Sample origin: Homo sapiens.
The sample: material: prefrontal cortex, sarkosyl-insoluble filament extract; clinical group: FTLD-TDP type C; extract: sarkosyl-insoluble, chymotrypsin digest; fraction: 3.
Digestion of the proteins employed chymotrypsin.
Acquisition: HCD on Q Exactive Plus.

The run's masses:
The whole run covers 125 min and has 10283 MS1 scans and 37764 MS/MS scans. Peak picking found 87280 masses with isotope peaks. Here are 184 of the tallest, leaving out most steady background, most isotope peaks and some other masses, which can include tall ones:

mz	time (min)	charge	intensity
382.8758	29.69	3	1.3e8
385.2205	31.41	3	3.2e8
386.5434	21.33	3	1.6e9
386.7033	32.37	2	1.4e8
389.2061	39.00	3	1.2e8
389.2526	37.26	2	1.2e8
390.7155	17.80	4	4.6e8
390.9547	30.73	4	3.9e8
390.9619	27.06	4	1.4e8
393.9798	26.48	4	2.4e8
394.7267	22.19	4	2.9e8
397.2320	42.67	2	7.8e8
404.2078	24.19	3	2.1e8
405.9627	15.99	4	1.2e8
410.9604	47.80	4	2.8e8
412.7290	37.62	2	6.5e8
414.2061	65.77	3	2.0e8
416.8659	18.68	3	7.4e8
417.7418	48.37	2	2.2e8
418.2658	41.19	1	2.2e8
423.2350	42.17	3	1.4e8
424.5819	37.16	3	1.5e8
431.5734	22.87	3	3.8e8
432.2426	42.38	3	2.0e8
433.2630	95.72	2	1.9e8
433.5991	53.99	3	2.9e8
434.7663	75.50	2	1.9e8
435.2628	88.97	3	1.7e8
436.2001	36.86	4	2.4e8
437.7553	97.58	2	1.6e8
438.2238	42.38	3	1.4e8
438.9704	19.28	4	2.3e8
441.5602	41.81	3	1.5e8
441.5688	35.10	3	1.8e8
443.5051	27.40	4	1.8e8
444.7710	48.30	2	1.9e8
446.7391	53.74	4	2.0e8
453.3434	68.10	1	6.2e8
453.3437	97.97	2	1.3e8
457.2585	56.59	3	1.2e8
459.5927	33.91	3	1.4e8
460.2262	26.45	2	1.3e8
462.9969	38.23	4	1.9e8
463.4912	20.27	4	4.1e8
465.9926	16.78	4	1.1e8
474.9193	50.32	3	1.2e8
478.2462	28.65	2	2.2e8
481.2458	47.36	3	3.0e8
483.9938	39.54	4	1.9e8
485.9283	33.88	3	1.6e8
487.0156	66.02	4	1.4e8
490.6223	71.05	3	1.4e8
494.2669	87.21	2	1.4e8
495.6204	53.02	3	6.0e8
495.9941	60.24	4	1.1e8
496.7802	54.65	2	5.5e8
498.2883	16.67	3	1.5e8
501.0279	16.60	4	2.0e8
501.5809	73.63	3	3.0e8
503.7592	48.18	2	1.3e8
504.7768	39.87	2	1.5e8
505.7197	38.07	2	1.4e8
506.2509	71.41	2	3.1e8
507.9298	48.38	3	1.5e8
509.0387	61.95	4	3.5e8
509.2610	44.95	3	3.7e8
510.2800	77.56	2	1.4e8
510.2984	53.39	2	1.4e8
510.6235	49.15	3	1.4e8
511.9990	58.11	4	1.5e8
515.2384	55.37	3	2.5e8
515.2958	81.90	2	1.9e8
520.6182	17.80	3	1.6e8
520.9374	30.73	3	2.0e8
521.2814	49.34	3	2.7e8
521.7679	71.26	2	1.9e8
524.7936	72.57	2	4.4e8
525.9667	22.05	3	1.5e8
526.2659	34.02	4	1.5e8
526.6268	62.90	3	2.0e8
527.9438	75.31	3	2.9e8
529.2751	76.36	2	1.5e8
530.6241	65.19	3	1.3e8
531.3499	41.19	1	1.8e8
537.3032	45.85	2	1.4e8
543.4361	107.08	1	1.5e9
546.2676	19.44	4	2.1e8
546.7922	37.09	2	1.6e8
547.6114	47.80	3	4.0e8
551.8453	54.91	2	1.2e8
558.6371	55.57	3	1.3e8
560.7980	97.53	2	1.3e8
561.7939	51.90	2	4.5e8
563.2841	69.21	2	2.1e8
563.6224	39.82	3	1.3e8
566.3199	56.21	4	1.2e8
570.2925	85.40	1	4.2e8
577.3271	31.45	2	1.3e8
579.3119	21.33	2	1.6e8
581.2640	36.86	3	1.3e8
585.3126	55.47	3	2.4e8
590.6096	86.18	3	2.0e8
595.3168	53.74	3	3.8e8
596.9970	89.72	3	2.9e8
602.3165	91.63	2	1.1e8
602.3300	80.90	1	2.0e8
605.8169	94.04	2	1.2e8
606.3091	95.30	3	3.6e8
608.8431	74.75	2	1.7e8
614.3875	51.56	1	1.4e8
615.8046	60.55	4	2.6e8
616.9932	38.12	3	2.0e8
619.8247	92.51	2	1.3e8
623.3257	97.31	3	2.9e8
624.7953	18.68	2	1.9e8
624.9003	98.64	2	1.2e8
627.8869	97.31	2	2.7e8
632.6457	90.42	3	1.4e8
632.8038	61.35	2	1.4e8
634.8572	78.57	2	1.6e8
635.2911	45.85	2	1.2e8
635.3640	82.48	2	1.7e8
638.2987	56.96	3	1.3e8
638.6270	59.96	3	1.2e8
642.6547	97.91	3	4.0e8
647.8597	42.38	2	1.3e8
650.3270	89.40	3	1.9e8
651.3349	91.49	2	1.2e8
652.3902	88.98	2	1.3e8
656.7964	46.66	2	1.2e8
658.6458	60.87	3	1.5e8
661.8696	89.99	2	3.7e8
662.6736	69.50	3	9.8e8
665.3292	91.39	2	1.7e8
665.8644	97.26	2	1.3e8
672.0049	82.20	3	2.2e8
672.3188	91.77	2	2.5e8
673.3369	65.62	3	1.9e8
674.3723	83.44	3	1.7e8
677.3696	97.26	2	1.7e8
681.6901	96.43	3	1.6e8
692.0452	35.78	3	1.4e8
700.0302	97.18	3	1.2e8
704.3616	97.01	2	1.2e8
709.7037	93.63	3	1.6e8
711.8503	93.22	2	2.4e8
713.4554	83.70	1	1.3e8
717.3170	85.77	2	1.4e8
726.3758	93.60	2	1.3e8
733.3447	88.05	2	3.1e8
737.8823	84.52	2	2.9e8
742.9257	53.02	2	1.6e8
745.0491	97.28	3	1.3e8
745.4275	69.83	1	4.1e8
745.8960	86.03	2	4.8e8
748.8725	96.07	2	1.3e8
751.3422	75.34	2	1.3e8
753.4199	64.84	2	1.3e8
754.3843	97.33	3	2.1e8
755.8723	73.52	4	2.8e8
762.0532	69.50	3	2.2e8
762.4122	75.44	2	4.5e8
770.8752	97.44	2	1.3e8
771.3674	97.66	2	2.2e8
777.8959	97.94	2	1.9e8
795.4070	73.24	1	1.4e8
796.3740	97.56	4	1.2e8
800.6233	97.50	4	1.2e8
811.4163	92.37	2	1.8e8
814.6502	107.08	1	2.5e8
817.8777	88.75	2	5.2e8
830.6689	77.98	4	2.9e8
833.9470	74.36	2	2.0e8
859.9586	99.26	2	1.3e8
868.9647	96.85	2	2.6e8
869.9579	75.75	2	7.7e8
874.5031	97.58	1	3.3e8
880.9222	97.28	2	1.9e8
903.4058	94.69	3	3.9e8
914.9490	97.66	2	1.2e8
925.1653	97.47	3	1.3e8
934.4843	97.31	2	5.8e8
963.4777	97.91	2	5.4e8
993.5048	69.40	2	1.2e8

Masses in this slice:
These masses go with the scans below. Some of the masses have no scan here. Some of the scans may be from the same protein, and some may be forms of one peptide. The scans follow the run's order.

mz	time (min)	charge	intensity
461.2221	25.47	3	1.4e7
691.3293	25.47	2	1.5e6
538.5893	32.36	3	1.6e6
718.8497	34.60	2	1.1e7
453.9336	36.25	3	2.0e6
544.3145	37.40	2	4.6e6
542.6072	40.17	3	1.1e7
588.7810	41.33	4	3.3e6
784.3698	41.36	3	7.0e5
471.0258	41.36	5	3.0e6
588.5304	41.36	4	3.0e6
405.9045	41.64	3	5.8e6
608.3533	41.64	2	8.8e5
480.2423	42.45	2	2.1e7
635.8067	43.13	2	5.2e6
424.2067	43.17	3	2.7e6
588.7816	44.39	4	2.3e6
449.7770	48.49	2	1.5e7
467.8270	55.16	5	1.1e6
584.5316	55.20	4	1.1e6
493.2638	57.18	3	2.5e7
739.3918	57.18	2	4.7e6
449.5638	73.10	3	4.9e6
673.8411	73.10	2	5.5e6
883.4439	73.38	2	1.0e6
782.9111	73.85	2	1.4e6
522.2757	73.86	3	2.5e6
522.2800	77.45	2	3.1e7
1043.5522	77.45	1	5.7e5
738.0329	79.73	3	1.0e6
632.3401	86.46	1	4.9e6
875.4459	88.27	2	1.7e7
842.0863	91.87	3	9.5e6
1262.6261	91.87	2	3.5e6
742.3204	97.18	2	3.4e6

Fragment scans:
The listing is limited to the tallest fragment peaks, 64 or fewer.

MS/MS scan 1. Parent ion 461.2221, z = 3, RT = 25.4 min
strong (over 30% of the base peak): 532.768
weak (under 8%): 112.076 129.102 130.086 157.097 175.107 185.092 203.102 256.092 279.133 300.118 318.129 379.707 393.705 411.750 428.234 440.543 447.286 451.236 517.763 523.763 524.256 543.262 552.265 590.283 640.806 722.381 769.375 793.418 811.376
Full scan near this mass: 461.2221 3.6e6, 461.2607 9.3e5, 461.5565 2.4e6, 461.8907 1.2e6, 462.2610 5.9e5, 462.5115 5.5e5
Fragment matches: y(9)++ (532.768) | b(2)-H2O+ (185.092) | a(2)+ (175.107) | b(3)-H2O+ (300.118) | y(11)++ (640.806) | y(2)+ (279.133) | b(2)+ (203.102) | y(9)-NH3++ (524.256) | b(10)++ (552.265) | b(3)+ (318.129) | y(7)+ (811.376) | y(10)++ (590.283) | b(10)-H2O++ (543.262) | y(9)-H2O++ (523.763)
Leading candidate: TTDPRMARSSPY
Confidence: 90%
Protein: 2-oxoglutarate dehydrogenase complex component E1 (OGDH, Q02218) (or a close relative)

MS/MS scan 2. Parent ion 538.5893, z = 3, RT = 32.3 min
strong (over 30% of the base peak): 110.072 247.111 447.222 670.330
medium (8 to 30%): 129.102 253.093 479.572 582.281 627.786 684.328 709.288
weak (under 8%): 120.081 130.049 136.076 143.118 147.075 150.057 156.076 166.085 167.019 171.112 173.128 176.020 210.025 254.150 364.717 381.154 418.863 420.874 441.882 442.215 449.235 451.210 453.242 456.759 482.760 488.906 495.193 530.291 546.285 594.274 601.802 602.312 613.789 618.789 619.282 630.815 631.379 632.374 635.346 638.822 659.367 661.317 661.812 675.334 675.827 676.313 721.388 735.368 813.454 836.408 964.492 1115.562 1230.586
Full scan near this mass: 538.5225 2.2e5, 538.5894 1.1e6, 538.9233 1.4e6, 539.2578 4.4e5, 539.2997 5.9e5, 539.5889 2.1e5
Fragment matches: y(2)+ (247.111) | Imm-H (110.072) | b(11)++ (684.328) | b(10)++ (627.786) | b(2)+ (253.093) | b(6)+ (709.288) | b(4)+ (495.193) | b(10)-NH3++ (619.282) | b(3)+ (381.154) | y(7)++ (453.242) | y(1)+ (150.057) | b(10)-H2O++ (618.789) | internal KRTC(+57.02) (546.285)
Leading candidate: HDQNVDKRTC(+57.02)IPM
Confidence: 99%
Protein: 2-oxoglutarate dehydrogenase complex component E1 (OGDH, Q02218)

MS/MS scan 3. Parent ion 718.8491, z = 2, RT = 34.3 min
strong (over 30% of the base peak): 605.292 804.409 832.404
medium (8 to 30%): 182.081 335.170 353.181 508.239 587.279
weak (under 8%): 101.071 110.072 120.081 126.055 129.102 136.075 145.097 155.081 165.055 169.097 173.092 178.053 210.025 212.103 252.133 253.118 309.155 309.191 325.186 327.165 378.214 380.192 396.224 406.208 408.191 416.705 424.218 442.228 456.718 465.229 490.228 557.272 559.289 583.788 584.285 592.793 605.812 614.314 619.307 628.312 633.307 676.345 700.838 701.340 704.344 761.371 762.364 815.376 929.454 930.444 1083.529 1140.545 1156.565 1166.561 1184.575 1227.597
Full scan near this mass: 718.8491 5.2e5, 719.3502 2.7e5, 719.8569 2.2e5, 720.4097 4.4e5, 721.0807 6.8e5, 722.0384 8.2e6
Fragment matches: b(8)+ (832.404) | y(6)+ (605.292) | a(8)+ (804.409) | y(5)+ (508.239) | y(6)-H2O+ (587.279) | y(1)+ (182.081) | internal PPGT (353.181) | internal PPGTA (424.218) | y(2)+ (253.118) | b(12)++ (592.793) | b(7)+ (761.371) | internal PPG (252.133) | b(9)+ (929.454) | b(11)+ (1083.529) | Imm-Y (136.075) | b(12)+ (1184.575) | internal PGTA (327.165) | b(13)-H2O++ (619.307) | b(6)+ (704.344) | b(12)-NH3++ (584.285) | b(8)-NH3+ (815.376) | internal TA (173.092) | b(13)++ (628.312) | y(5)-H2O+ (490.228) | b(8)++ (416.705) | Imm-F (120.081) | b(12)-H2O++ (583.788) | internal AP (169.097) | b(9)++ (465.229) | internal PG (155.081) | b(5)+ (633.307) | internal TA-CO (145.097) | b(12)-H2O+ (1166.561) | b(9)-NH3++ (456.718) | b(8)-NH3++ (408.191)
Leading candidate: FRNTNAGAPPGTAY
Confidence: 99%
Protein: 2-oxoglutarate dehydrogenase complex component E1 (OGDH, Q02218)

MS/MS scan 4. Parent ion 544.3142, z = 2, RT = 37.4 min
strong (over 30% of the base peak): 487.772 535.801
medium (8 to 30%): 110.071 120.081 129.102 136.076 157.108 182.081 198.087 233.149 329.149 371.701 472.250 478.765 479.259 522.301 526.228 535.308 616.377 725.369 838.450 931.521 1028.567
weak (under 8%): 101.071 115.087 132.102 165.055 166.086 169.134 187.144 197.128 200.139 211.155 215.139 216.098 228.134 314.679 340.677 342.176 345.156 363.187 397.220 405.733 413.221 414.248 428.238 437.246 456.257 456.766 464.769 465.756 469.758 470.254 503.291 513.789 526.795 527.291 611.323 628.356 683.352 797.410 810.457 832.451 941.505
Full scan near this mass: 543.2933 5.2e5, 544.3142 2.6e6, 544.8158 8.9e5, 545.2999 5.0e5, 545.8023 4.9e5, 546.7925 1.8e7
Fragment matches: parent-NH3++ (535.801) | b(4)+ (472.250) | y(5)+ (616.377) | b(6)-NH3+ (725.369) | b(6)++ (371.701) | y(2)+ (233.149) | parent-H2O++ (535.308) | b(7)-NH3+ (838.450) | y(8)+ (931.521) | b(8)++ (478.765) | b(5)++ (314.679) | y(7)+ (832.451) | b(8)-NH3++ (470.254) | y(1)+ (132.102) | b(6)-NH3++ (363.187) | b(5)-NH3+ (611.323) | y(2)-H2O+ (215.139) | b(5)+ (628.356) | b(8)-H2O++ (469.758)
Leading candidate: RVTDRNITL
Confidence: 99%
Protein: 2-oxoglutarate dehydrogenase complex component E1 (OGDH, Q02218)

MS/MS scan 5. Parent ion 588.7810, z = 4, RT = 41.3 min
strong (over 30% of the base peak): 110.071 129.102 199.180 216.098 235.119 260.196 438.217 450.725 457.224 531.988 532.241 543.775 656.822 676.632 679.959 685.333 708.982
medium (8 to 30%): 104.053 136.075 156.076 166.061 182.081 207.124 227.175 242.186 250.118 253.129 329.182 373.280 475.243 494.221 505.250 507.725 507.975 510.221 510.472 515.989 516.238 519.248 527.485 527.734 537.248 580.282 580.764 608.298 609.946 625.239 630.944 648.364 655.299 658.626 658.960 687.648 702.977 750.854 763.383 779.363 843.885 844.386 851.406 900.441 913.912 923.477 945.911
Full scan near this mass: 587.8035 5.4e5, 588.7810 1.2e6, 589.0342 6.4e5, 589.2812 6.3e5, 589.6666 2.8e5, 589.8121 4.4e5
Fragment matches: y(12)++ (685.333) | a(2)+ (199.180) | y(19)++++ (531.988) | y(19)++++ iso1 (532.241) | y(11)++ (656.822) | Imm-H (110.071) | y(12)+++ (457.224) | y(9)++ (543.775) | y(19)+++ (708.982) | y(18)+++ (676.632) | y(11)+++ (438.217) | y(17)-CH4SO++ (913.912) | b(2)+ (227.175) | y(8)++ (475.243) | y(18)++++ iso1 (507.975) | y(14)++ (779.363) | y(13)++ (750.854) | internal PHGM(+15.99)EG (625.239) | y(17)++ (945.911) | y(18)++++ (507.725) | y(10)++ (608.298) | y(17)+++ (630.944) | Imm-M (104.053) | y(15)++ iso1 (844.386) | b(8)+ (851.406) | y(15)++ (843.885)
Leading candidate: LLPHGM(+15.99)EGMGPEHSSARPERF as its M+1 isotope
Confidence: 99%
Protein: 2-oxoglutarate dehydrogenase complex component E1 (OGDH, Q02218) (or a close relative)

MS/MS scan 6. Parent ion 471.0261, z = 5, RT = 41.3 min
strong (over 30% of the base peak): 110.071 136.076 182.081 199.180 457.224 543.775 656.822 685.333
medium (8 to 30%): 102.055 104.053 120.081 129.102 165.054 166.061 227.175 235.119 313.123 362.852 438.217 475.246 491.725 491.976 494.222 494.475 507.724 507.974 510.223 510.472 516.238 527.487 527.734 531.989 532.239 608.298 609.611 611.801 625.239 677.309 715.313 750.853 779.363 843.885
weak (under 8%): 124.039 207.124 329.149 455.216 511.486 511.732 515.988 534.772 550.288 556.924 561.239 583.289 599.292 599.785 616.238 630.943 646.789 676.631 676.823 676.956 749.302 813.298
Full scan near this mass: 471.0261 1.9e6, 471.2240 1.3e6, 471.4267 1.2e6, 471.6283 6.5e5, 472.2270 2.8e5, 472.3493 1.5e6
Fragment matches: a(2)+ (199.180) | y(12)++ (685.333) | y(11)++ (656.822) | y(9)++ (543.775) | y(12)+++ (457.224) | Imm-H (110.071) | b(2)+ (227.175) | y(11)+++ (438.217) | internal PH (235.119) | y(8)++ (475.246) | internal PHGM(+15.99)EG (625.239) | y(10)++ (608.298) | Imm-M (104.053) | Imm-F (120.081) | b(9)++ (491.725) | y(13)++ (750.853) | Imm-E (102.055) | y(14)++ (779.363) | y(15)++ (843.885) | y(9)+++ (362.852) | b(19)+++ (677.309) | y(18)+++ (676.631) | y(17)+++ (630.943) | y(10)-H2O++ (599.292) | y(9)-H2O++ (534.772) | y(12)-NH3++ (676.823) | internal PH-CO (207.124) | y(10)-NH3++ (599.785)
Leading candidate: LLPHGM(+15.99)EGMGPEHSSARPERF
Confidence: 99%
Protein: 2-oxoglutarate dehydrogenase complex component E1 (OGDH, Q02218) (or a close relative)

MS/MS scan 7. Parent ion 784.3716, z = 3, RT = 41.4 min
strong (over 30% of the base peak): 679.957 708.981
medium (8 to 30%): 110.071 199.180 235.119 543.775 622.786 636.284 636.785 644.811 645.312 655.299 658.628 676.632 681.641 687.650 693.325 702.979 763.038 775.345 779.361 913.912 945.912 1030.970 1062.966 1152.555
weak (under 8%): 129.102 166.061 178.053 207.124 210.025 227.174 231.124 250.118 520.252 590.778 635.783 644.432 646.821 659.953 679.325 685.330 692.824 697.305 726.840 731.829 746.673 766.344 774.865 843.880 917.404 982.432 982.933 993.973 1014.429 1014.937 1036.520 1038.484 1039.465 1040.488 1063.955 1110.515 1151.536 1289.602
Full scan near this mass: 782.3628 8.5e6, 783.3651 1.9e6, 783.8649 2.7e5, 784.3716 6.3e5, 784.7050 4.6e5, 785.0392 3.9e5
Same neutral mass as scan 6, in a different charge state and at about the same time. Shared peaks include that scan's b(2)+, y(9)++, y(12)++, y(14)++, y(15)++ and y(18)+++.
Fragment matches: y(19)+++ (708.981) | y(17)++ (945.912) | y(18)+++ (676.632) | y(17)-CH4SO++ (913.912) | Imm-H (110.071) | y(19)++ (1062.966) | a(2)+ (199.180) | y(19)-CH4SO++ (1030.970) | y(14)++ (779.361) | parent-CH4SO+++ (763.038) | y(9)++ (543.775) | y(18)++ iso1 (1014.937) | b(2)+ (227.174) | y(12)++ (685.330) | y(20)+++ (746.673) | y(18)++ (1014.429) | y(15)++ (843.880) | b(10)+ (1039.465) | y(16)++ (917.404)
Leading candidate: LLPHGM(+15.99)EGMGPEHSSARPERF
Confidence: 90%
Protein: 2-oxoglutarate dehydrogenase complex component E1 (OGDH, Q02218) (or a close relative)

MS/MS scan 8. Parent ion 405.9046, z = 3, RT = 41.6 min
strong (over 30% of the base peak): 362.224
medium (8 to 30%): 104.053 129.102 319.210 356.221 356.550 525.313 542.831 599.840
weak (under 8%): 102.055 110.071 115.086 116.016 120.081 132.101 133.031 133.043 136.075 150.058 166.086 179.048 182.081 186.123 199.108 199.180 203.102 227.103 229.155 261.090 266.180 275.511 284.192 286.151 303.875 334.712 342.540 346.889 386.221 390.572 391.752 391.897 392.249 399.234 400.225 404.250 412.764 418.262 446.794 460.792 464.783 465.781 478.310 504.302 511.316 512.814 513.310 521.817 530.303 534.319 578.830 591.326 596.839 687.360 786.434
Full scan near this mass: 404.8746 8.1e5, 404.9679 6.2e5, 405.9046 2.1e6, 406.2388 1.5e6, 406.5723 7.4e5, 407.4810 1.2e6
Fragment matches: b(8)-NH3++ (525.313) | Imm-M (104.053) | parent-NH3+++ (400.225) | b(6)-NH3++ (404.250) | b(7)-NH3++ (460.792) | y(1)+ (150.058) | b(3)+ (399.234) | y(7)++ (465.781) | y(8)++ (530.303) | b(2)+ (286.151) | Imm-E (102.055) | b(6)++ (412.764) | y(2)-H2O+ (261.090) | b(5)++ (334.712) | y(5)-NH3+ (687.360)
Leading candidate: REIIRRLEM
Confidence: 99%
Protein: 2-oxoglutarate dehydrogenase complex component E1 (OGDH, Q02218)

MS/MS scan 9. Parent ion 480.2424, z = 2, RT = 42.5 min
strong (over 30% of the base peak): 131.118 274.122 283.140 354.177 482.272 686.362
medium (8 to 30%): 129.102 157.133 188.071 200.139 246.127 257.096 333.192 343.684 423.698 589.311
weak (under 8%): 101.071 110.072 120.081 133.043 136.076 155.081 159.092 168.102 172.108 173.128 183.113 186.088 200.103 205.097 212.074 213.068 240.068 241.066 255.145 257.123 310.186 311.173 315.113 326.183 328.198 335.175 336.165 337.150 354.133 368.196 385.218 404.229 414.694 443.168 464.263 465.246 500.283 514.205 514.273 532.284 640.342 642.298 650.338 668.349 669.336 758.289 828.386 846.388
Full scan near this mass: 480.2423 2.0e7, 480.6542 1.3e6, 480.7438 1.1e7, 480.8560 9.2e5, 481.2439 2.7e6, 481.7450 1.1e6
Fragment matches: y(6)+ (686.362) | b(2)+ (274.122) | internal PGQA (354.177) | internal PGQAK (482.272) | internal PGQ (283.140) | a(2)+ (246.127) | y(6)++ (343.684) | y(2)+ (333.192) | y(7)++ (423.698) | y(5)+ (589.311) | y(3)+ (404.229) | Imm-C(cam) (133.043) | y(7)+ (846.388) | y(1)+ (205.097) | internal GQA (257.123) | Imm-W (159.092) | Imm-Q (101.071) | y(4)+ (532.284) | y(6)-NH3+ (669.336) | internal C(+57.02)PGQ (443.168) | internal GQAK (385.218) | y(6)-NH3++ (335.175) | internal QAK (328.198) | y(4)-H2O+ (514.273) | internal C(+57.02)PG (315.113)
Leading candidate: IC(+57.02)PGQAKW
Confidence: 99%
Protein: 2-oxoglutarate dehydrogenase complex component E1 (OGDH, Q02218)

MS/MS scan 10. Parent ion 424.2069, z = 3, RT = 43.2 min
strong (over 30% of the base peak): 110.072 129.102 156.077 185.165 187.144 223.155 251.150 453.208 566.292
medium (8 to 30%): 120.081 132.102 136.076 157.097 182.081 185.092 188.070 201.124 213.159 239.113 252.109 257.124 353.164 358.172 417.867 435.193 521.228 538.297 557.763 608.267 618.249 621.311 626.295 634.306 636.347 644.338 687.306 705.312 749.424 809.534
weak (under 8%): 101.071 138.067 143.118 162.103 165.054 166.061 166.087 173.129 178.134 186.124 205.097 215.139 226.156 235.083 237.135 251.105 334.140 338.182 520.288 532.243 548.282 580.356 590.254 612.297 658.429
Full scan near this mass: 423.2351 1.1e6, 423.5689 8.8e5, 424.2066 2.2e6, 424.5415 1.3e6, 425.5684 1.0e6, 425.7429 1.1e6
Fragment matches: Imm-H (110.072) | b(4)+ (453.208) | y(1)+ (156.077) | b(2)+ (251.150) | b(5)+ (566.292) | a(2)+ (223.155) | y(5)+ (608.267) | Imm-Y (136.076) | y(2)+ (257.124) | a(5)+ (538.297) | y(6)++ (353.164) | y(3)+ (358.172) | b(4)-H2O+ (435.193) | internal LS (201.124) | internal PS-CO (157.097) | y(2)-H2O+ (239.113) | internal PS (185.092) | y(6)-H2O+ (687.306) | y(5)-H2O+ (590.254) | b(3)+ (338.182) | b(5)-H2O+ (548.282) | y(1)-H2O+ (138.067) | internal LS-CO (173.129)
Leading candidate: HLSDLPSYTTH
Confidence: 99%
Protein: 2-oxoglutarate dehydrogenase complex component E1 (OGDH, Q02218)

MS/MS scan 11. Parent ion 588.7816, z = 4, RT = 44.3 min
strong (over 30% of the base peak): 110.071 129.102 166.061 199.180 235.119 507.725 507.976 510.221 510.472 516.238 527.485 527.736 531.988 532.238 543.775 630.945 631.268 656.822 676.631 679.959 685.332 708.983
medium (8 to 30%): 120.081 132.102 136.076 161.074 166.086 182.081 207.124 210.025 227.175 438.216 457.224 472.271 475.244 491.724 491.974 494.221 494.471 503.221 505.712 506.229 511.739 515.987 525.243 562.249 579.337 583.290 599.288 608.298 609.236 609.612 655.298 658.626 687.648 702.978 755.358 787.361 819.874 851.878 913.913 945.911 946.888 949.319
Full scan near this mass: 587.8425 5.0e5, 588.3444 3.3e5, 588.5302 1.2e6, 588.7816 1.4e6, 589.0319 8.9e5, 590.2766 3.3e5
Fragment matches: y(19)++++ iso1 (532.238) | a(2)+ (199.180) | y(19)++++ (531.988) | y(12)++ (685.332) | y(18)++++ iso1 (507.976) | y(18)++++ (507.725) | y(17)+++ (630.945) | y(18)+++ (676.631) | y(11)++ (656.822) | y(19)+++ (708.983) | Imm-H (110.071) | y(9)++ (543.775) | Imm-F (120.081) | y(17)-CH4SO++ (913.913) | y(12)+++ (457.224) | y(17)++ (945.911) | b(2)+ (227.175) | b(9)++ (491.724) | y(8)++ (475.244) | y(11)+++ (438.216) | y(15)++ (851.878) | y(14)++ (787.361) | y(10)++ (608.298) | y(14)-CH4SO++ (755.358) | y(1)+ (166.086) | y(14)+++ (525.243) | y(10)-H2O++ (599.288)
Leading candidate: LLPHGMEGM(+15.99)GPEHSSARPERF as its M+1 isotope
Confidence: 98%
Protein: 2-oxoglutarate dehydrogenase complex component E1 (OGDH, Q02218) (or a close relative)

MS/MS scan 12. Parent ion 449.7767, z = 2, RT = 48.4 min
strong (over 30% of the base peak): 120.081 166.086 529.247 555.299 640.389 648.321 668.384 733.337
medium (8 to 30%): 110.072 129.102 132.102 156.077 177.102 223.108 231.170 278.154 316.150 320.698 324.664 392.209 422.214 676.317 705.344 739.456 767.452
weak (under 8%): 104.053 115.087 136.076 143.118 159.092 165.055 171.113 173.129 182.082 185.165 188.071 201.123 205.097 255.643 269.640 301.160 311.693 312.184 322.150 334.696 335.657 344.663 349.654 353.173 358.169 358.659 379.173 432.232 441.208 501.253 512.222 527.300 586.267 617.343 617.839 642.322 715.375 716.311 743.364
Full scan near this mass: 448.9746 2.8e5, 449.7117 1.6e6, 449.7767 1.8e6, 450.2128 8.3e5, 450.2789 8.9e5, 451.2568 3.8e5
Fragment matches: b(6)+ (668.384) | b(5)+ (555.299) | a(6)+ (640.389) | y(2)+ (231.170) | y(1)+ (132.102) | b(7)+ (767.452) | a(7)+ (739.456) | b(5)++ (278.154) | b(5)-NH3++ (269.640) | b(6)++ (334.696)
Leading candidate: VRQNGIVL
Confidence: 45%
Protein: 2-oxoglutarate dehydrogenase complex component E1 (OGDH, Q02218), if the peptide is right

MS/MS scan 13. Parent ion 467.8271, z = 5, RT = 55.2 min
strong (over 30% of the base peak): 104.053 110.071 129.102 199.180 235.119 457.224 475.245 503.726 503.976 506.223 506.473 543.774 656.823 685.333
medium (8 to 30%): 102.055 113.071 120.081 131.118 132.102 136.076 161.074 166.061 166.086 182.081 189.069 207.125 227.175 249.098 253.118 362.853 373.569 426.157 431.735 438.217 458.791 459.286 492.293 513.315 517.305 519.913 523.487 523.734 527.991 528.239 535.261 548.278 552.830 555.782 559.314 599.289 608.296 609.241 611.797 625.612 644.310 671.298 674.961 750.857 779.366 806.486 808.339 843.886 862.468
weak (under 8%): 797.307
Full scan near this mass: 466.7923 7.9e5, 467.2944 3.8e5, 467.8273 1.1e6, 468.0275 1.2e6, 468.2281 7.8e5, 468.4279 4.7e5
Against scan 7, the neutral mass is about 15.99 Da lighter. The peaks in common include that scan's b(2)+, y(9)++, y(12)++, y(14)++ and y(15)++. Moved by the same mass, divided by the ion's charge: that scan's y(18)+++ to 671.298.
Fragment matches: a(2)+ (199.180) | y(12)++ (685.333) | Imm-H (110.071) | y(9)++ (543.774) | y(12)+++ (457.224) | y(11)++ (656.823) | internal PH (235.119) | y(8)++ (475.245) | Imm-M (104.053) | Imm-F (120.081) | y(11)+++ (438.217) | y(1)+ (166.086) | y(10)++ (608.296) | internal PHGMEG (609.241) | y(14)++ (779.366) | y(18)+++ (671.298) | b(2)+ (227.175) | y(15)++ (843.886) | internal GM-CO (161.074) | y(17)+++ (625.612) | y(9)+++ (362.853) | internal GM (189.069) | y(10)-H2O++ (599.289) | Imm-E (102.055) | y(9)-NH3++ (535.261) | y(13)++ (750.857) | y(4)+ (548.278) | internal PH-CO (207.125) | y(14)+++ (519.913)
Leading candidate: LLPHGMEGMGPEHSSARPERF
Confidence: 99%
Protein: 2-oxoglutarate dehydrogenase complex component E1 (OGDH, Q02218) (or a close relative)

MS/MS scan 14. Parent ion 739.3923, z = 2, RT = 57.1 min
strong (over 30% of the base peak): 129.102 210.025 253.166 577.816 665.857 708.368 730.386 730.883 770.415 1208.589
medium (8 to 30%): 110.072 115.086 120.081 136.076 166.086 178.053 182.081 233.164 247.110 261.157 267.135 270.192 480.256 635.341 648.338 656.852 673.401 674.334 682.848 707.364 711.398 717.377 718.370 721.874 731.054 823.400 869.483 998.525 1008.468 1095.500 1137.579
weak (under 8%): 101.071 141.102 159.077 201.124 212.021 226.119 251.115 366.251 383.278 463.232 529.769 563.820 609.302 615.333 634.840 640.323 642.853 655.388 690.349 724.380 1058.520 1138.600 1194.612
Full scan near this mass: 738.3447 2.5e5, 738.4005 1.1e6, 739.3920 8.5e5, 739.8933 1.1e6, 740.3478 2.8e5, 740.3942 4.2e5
Fragment matches: b(7)+ (770.415) | y(6)+ (708.368) | b(2)-NH3+ (253.166) | parent-NH3++ (730.883) | y(11)+ (1208.589) | parent-H2O++ (730.386) | b(10)++ (577.816) | y(4)+ (480.256) | Imm-F (120.081) | b(9)+ (998.525) | y(10)+ (1095.500) | b(2)+ (270.192) | y(1)+ (166.086) | b(12)++ (656.852) | b(8)+ (869.483) | y(9)+ (1008.468) | y(12)++ (682.848) | b(12)-NH3++ (648.338) | y(12)-NH3++ (674.334) | y(2)+ (267.135) | y(7)+ (823.400) | y(6)-H2O+ (690.349) | y(4)-NH3+ (463.232) | Imm-Q (101.071) | b(3)-NH3+ (366.251) | b(6)+ (655.388) | internal LS (201.124) | b(11)-NH3+ (1194.612) | y(5)+ (609.302) | internal GT (159.077) | b(3)+ (383.278)
Leading candidate: IRLSGQDVERGTF
Confidence: 99%
Protein: 2-oxoglutarate dehydrogenase complex component E1 (OGDH, Q02218)

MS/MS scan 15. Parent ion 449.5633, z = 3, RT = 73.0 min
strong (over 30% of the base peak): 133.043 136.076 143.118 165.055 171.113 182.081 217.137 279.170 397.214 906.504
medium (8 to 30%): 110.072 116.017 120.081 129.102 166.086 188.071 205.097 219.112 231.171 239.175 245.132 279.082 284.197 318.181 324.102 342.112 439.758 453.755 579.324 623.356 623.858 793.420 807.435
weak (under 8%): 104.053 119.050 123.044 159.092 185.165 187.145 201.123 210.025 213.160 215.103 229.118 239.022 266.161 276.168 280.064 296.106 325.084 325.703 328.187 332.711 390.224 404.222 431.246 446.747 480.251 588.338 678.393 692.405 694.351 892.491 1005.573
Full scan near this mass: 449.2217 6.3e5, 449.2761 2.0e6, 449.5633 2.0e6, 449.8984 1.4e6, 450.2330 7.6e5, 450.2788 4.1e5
Fragment matches: Imm-Y (136.076) | Imm-C(cam) (133.043) | y(1)+ (182.081) | b(7)++ (397.214) | b(8)+ (906.504) | b(8)++ (453.755) | y(2)+ (342.112) | b(7)+ (793.420) | Imm-H (110.072) | y(2)-H2O+ (324.102) | b(5)+ (579.324) | b(6)+ (678.393) | b(9)+ (1005.573) | b(4)+ (480.251) | b(2)+ (266.161) | internal VDL (328.187)
Leading candidate: HKDVVVDLVC(+57.02)Y
Confidence: 99%
Protein: 2-oxoglutarate dehydrogenase complex component E1 (OGDH, Q02218)

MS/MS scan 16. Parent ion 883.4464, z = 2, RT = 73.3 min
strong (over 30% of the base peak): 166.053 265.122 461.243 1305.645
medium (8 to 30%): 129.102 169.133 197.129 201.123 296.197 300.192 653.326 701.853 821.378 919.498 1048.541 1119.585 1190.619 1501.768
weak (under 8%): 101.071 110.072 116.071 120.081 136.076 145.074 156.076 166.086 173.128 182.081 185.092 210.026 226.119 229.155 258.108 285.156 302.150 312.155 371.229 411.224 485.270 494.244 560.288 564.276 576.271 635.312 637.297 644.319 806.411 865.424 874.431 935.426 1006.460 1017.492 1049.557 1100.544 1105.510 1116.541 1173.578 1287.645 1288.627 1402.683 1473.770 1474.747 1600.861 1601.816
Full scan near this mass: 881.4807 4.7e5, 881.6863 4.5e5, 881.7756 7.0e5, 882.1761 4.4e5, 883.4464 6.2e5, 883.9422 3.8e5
Fragment matches: y(2)+ (265.122) | b(13)+ (1305.645) | y(1)+ (166.053) | y(4)+ (461.243) | b(2)+ (201.123) | b(15)+ (1501.768) | b(12)+ (1190.619) | internal PV (197.129) | internal PV-CO (169.133) | b(13)++ (653.326) | b(10)+ (1048.541) | b(3)+ (300.192) | b(11)+ (1119.585) | b(9)+ (919.498) | internal PVV (296.197) | b(14)++ (701.853) | internal DPV (312.155) | Imm-H (110.072) | a(2)+ (173.128) | b(13)-H2O+ (1287.645) | b(8)+ (806.411) | b(4)+ (371.229) | b(13)-NH3+ (1288.627) | internal AAD (258.108) | y(5)+ (576.271) | internal DPVV (411.224) | a(15)+ (1473.770) | b(14)+ (1402.683) | internal PSHLEA (635.312) | internal PS (185.092) | b(5)+ (485.270) | internal PSHLE (564.276) | b(11)++ (560.288) | internal VAN (285.156) | b(13)-H2O++ (644.319) | parent-H2O++ (874.431)
Leading candidate: SLVANPSHLEAADPVVM(+15.99)
Confidence: 99%
Protein: 2-oxoglutarate dehydrogenase complex component E1 (OGDH, Q02218)

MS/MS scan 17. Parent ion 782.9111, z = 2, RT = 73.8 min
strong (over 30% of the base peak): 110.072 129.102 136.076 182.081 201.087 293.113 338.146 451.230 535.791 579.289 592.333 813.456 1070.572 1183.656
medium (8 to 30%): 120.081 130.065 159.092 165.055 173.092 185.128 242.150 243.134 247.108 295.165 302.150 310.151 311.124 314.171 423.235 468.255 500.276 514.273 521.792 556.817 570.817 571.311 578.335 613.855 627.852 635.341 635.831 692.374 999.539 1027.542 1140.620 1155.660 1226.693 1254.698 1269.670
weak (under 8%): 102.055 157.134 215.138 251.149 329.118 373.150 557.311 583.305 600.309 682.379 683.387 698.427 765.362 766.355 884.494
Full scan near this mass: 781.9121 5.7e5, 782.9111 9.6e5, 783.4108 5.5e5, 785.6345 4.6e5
Fragment matches: y(2)-H2O+ (293.113) | b(9)++ (535.791) | b(10)++ (592.333) | y(1)+ (182.081) | b(9)+ (1070.572) | b(7)+ (813.456) | Imm-Y (136.076) | b(10)+ (1183.656) | b(11)++ (627.852) | b(11)+ (1254.698) | Imm-W (159.092) | b(12)++ (692.374) | a(10)+ (1155.660) | b(8)+ (999.539) | b(8)++ (500.276) | y(2)+ (311.124) | internal LAE (314.171) | a(11)+ (1226.693) | b(6)+ (698.427) | Imm-E (102.055) | internal DWA (373.150)
Leading candidate: VKNRTVDWALAEY
Confidence: 98%
Protein: 2-oxoglutarate dehydrogenase complex component E1 (OGDH, Q02218)

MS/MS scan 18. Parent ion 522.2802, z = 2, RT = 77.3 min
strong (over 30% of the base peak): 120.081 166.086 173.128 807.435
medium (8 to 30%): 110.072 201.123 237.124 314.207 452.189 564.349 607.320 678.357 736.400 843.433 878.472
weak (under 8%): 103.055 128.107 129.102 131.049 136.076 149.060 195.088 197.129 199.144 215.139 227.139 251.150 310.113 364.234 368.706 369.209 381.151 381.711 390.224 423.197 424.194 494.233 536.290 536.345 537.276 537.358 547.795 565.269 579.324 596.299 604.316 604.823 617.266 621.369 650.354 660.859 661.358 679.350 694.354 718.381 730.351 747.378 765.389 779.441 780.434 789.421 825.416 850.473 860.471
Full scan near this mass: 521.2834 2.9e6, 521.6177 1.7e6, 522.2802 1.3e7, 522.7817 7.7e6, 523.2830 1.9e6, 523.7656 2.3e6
Fragment matches: y(1)+ (166.086) | Imm-F (120.081) | a(2)+ (173.128) | b(8)+ (807.435) | b(9)+ (878.472) | b(7)+ (736.400) | b(2)+ (201.123) | y(8)+ (843.433) | y(2)+ (237.124) | Imm-H (110.072) | b(5)+ (564.349) | b(3)+ (314.207) | y(6)+ (617.266) | internal HGDA (381.151) | internal HGD (310.113) | internal LLH (364.234) | a(9)+ (850.473) | a(8)+ (779.441) | y(7)+ (730.351) | b(8)-H2O+ (789.421) | b(7)-H2O+ (718.381) | b(6)+ (621.369) | internal LH (251.150) | internal LHGD (423.197) | b(7)++ (368.706) | internal HG (195.088)
Leading candidate: SILLHGDAAF
Confidence: 99%
Protein: 2-oxoglutarate dehydrogenase complex component E1 (OGDH, Q02218)

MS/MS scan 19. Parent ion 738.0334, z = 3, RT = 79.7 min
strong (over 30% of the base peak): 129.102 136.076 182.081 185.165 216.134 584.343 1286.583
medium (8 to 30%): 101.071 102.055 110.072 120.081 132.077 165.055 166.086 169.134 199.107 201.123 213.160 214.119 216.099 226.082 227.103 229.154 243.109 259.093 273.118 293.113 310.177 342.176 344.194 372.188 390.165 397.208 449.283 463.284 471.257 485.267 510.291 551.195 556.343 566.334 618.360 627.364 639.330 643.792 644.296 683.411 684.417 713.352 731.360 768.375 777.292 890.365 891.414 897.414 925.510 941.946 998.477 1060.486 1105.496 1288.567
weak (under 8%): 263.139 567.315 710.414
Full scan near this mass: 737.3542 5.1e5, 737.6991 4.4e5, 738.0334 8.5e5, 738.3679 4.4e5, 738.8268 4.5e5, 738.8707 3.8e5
Fragment matches: a(2)+ (185.165) | y(10)+ (1286.583) | Imm-Y (136.076) | internal SK (216.134) | y(1)+ (182.081) | b(6)+ (584.343) | b(2)+ (213.160) | y(8)+ (1060.486) | internal PE (227.103) | Imm-Q (101.071) | y(3)+ (397.208) | internal PEYEEE (777.292) | y(2)+ (310.177) | internal VN (214.119) | internal NQ (243.109) | y(7)+ (897.414) | y(10)++ iso1 (644.296) | b(7)+ iso1 (684.417) | y(10)++ (643.792) | internal SQ (216.099) | internal VSQG (372.188) | y(6)+ (768.375) | Imm-E (102.055) | b(9)+ (925.510) | y(5)+ (639.330) | b(7)+ (683.411) | y(3)++ (199.107) | b(5)+ (485.267) | b(6)-H2O+ (566.334) | internal SQG (273.118) | internal EE (259.093) | internal PEY (390.165) | internal EY (293.113) | a(6)+ (556.343) | y(4)+ (510.291) | internal EYEE (551.195) | internal VNQ (342.176) | internal IS (201.123) | b(6)-NH3+ (567.315)
Leading candidate: LVSQGVVNQPEYEEEISKY as its M+1 isotope
Confidence: 99%
Protein: 2-oxoglutarate dehydrogenase complex component E1 (OGDH, Q02218)

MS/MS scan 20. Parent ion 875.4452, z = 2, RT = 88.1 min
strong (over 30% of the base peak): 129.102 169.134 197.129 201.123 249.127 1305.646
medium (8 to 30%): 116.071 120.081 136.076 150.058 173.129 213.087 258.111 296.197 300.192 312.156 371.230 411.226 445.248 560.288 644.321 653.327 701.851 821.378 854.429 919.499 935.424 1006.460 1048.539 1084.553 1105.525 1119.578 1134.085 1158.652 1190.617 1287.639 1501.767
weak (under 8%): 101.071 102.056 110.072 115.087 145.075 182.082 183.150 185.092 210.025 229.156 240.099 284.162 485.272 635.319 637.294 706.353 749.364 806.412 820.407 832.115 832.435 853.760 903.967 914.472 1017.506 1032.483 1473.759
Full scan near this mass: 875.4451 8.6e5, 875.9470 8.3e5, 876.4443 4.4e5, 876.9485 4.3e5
Relative to scan 16, this peptide measures about 16.00 Da lighter. Recurring here: scan 16's b(10)+, b(11)+, b(11)++, b(12)+, b(13)+, b(13)++, b(14)++ and b(15)+. Moved by the same mass: scan 16's y(2)+ to 249.127, y(4)+ to 445.248.
Fragment matches: b(13)+ (1305.646) | y(2)+ (249.127) | internal PV (197.129) | internal PV-CO (169.134) | b(2)+ (201.123) | b(12)+ (1190.617) | y(4)+ (445.248) | b(13)++ (653.327) | y(1)+ (150.058) | b(3)+ (300.192) | b(11)+ (1119.578) | internal PVV (296.197) | internal DPV (312.156) | b(15)+ (1501.767) | b(10)+ (1048.539) | b(14)++ (701.851) | a(2)+ (173.129) | b(9)+ (919.499) | b(13)-H2O+ (1287.639) | b(4)+ (371.230) | b(13)-H2O++ (644.321) | internal DP (213.087) | internal DPVV (411.226) | b(11)++ (560.288) | internal AAD (258.111) | Imm-H (110.072) | b(5)+ (485.272) | b(8)+ (806.412) | Imm-E (102.056) | internal PSHLEA (635.319) | internal PS (185.092)
Leading candidate: SLVANPSHLEAADPVVM
Confidence: 99%
Protein: 2-oxoglutarate dehydrogenase complex component E1 (OGDH, Q02218)

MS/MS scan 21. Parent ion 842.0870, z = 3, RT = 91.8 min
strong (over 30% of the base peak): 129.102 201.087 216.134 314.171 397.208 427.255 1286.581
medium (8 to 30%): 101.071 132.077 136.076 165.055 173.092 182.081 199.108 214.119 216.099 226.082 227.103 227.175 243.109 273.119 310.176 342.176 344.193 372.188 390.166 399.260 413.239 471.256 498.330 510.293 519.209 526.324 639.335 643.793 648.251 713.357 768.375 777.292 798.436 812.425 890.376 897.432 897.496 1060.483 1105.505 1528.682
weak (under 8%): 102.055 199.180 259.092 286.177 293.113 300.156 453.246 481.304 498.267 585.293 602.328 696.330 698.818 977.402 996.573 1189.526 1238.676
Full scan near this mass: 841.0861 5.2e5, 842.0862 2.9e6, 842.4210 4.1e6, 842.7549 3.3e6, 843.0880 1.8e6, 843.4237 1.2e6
Fragment matches: b(3)+ (314.171) | y(10)+ (1286.581) | b(2)+ (201.087) | b(4)+ (427.255) | internal SK (216.134) | y(3)+ (397.208) | b(5)+ (526.324) | y(10)++ (643.793) | internal PEYEEE (777.292) | internal VSQG (372.188) | internal NQ (243.109) | y(8)+ (1060.483) | Imm-Y (136.076) | y(2)+ (310.176) | internal PE (227.103) | a(2)+ (173.092) | y(1)+ (182.081) | a(4)+ (399.260) | b(8)+ (798.436) | Imm-Q (101.071) | internal SQG (273.119) | internal VN (214.119) | internal SQ (216.099) | y(6)+ (768.375) | a(5)+ (498.330) | y(4)+ (510.293) | internal LL (227.175) | internal PEYE (519.209) | y(5)+ (639.335) | b(9)+ (897.496) | internal VNQ (342.176) | y(3)++ (199.108) | internal PEYEE (648.251) | y(12)+ (1528.682) | internal PEY (390.166) | y(9)+ (1189.526) | b(12)+ (1238.676) | Imm-E (102.055) | internal EE (259.092) | internal LL-CO (199.180) | b(10)+ (996.573) | internal EY (293.113) | a(3)+ (286.177) | y(11)-H2O++ (698.818)
Leading candidate: AELLVSQGVVNQPEYEEEISKY
Confidence: 99%
Protein: 2-oxoglutarate dehydrogenase complex component E1 (OGDH, Q02218)

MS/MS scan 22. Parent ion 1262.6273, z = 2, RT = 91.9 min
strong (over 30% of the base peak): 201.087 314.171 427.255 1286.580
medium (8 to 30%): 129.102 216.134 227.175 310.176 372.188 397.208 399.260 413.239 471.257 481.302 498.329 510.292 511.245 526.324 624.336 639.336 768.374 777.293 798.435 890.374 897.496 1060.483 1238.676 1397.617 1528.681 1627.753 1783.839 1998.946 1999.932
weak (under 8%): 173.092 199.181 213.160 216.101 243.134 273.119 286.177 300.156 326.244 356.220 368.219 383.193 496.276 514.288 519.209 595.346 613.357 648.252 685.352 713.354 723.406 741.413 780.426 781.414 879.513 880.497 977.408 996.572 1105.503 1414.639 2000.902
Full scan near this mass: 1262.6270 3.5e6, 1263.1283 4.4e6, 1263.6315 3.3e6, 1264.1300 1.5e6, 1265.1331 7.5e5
Same neutral mass as scan 21, in a different charge state and at about the same time. Recurring here: that scan's y(2)+, y(3)+, y(4)+, y(5)+, y(6)+, y(8)+, y(10)+ and y(12)+.
Fragment matches: b(3)+ (314.171) | b(4)+ (427.255) | y(10)+ (1286.580) | b(2)+ (201.087) | b(5)+ (526.324) | y(3)+ (397.208) | internal SK (216.134) | y(12)+ (1528.681) | b(8)+ (798.435) | y(13)+ (1627.753) | a(4)+ (399.260) | y(2)+ (310.176) | internal PEYEEE (777.293) | y(17)+ iso1 (1999.932) | y(15)+ (1783.839) | a(5)+ (498.329) | y(4)+ (510.292) | b(9)+ (897.496) | y(6)+ (768.374) | internal LL (227.175) | internal VSQG (372.188) | y(8)+ (1060.483) | y(5)+ (639.336) | y(17)+ (1998.946) | y(11)-NH3+ (1397.617) | b(12)+ (1238.676) | b(6)+ (613.357) | b(8)-H2O+ (780.426) | internal LLV (326.244) | internal PEYEE (648.252) | y(11)+ (1414.639) | b(10)+ (996.572) | internal ELL (356.220) | b(7)+ (741.413) | internal PEYE (519.209) | internal EL (243.134) | internal LV (213.160) | a(3)+ (286.177) | internal SQG (273.119) | b(6)-H2O+ (595.346) | internal LL-CO (199.181) | b(8)-NH3+ (781.414) | a(2)+ (173.092) | b(7)-H2O+ (723.406)
Leading candidate: AELLVSQGVVNQPEYEEEISKY
Confidence: 99%
Protein: 2-oxoglutarate dehydrogenase complex component E1 (OGDH, Q02218)

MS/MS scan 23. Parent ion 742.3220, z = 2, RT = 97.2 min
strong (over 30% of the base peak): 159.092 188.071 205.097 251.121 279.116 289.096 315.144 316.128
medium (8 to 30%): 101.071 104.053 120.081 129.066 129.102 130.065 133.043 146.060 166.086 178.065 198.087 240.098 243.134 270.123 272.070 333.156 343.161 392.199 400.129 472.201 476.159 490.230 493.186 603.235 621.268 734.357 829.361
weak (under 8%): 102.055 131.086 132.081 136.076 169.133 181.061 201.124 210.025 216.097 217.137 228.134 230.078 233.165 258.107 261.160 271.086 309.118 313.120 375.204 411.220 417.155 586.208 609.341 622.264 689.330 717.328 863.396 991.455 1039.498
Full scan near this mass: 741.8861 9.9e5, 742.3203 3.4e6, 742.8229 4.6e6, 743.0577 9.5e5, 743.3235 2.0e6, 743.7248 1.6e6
Fragment matches: b(2)+ (279.116) | y(1)+ (205.097) | a(2)+ (251.121) | y(2)-NH3+ (316.128) | Imm-W (159.092) | y(2)-H2O+ (315.144) | internal IND (343.161) | Imm-C(cam) (133.043) | Imm-F (120.081) | b(5)+ (621.268) | Imm-Q (101.071) | y(3)-NH3+ (476.159) | b(3)+ (392.199) | internal NDLE (472.201) | Imm-M (104.053) | internal FIND (490.230) | y(3)+ (493.186) | y(4)-H2O+ (603.235) | y(2)+ (333.156) | b(6)+ (734.357) | internal QC(+57.02)Q (417.155) | Imm-E (102.055) | b(7)+ (863.396) | b(8)+ (991.455) | b(6)-NH3+ (717.328) | internal FIN (375.204)
Leading candidate: MFINDLEQC(+57.02)QW
Confidence: 99%
Protein: 2-oxoglutarate dehydrogenase complex component E1 (OGDH, Q02218)

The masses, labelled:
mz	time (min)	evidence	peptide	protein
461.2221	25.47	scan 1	TTDPRMARSSPY	OGDH (or a close relative)
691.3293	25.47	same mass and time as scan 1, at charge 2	TTDPRMARSSPY	OGDH (or a close relative)
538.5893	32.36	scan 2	HDQNVDKRTC(+57.02)IPM	OGDH
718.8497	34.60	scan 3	FRNTNAGAPPGTAY	OGDH
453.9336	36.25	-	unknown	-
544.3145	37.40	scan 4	RVTDRNITL	OGDH
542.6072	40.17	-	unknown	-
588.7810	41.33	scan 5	LLPHGM(+15.99)EGMGPEHSSARPERF as its M+1 isotope	OGDH (or a close relative)
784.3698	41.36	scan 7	LLPHGM(+15.99)EGMGPEHSSARPERF	OGDH (or a close relative)
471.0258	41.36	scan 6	LLPHGM(+15.99)EGMGPEHSSARPERF	OGDH (or a close relative)
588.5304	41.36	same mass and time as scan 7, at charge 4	LLPHGM(+15.99)EGMGPEHSSARPERF	OGDH (or a close relative)
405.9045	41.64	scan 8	REIIRRLEM	OGDH
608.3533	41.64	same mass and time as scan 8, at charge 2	REIIRRLEM	OGDH
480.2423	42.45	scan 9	IC(+57.02)PGQAKW	OGDH
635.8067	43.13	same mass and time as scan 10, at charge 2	HLSDLPSYTTH	OGDH
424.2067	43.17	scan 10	HLSDLPSYTTH	OGDH
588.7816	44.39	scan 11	LLPHGMEGM(+15.99)GPEHSSARPERF as its M+1 isotope	OGDH (or a close relative)
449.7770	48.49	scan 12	VRQNGIVL (only a guess)	OGDH, if the peptide is right
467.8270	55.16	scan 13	LLPHGMEGMGPEHSSARPERF	OGDH (or a close relative)
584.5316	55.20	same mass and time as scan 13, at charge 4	LLPHGMEGMGPEHSSARPERF	OGDH (or a close relative)
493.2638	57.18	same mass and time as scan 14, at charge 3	IRLSGQDVERGTF	OGDH
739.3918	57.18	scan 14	IRLSGQDVERGTF	OGDH
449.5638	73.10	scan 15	HKDVVVDLVC(+57.02)Y	OGDH
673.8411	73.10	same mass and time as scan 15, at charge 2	HKDVVVDLVC(+57.02)Y	OGDH
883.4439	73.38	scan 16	SLVANPSHLEAADPVVM(+15.99)	OGDH
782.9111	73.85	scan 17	VKNRTVDWALAEY	OGDH
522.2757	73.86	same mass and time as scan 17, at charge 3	VKNRTVDWALAEY	OGDH
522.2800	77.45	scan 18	SILLHGDAAF	OGDH
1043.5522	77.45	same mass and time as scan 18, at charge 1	SILLHGDAAF	OGDH
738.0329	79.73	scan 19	LVSQGVVNQPEYEEEISKY as its M+1 isotope	OGDH
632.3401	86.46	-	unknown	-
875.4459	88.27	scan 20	SLVANPSHLEAADPVVM	OGDH
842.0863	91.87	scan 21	AELLVSQGVVNQPEYEEEISKY	OGDH
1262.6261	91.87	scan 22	AELLVSQGVVNQPEYEEEISKY	OGDH
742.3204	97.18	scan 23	MFINDLEQC(+57.02)QW	OGDH

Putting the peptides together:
- Scans 1, 2, 3, 4, 5, 6, 7, 8, 9, 10, 11, 13, 14, 15, 16, 17, 18, 19, 20, 21, 22 and 23: 16 peptides of 2-oxoglutarate dehydrogenase complex component E1 (OGDH, Q02218). These scans cover residues 80-93, 204-212, 223-233, 360-385, 405-414, 425-435, 449-460, 498-508, 541-562, 646-658, 671-683, 691-703, 762-769 and 778-798 of its 1023 residues. 2 of the peptides could also come from a close relative. Scan 12 may belong here too.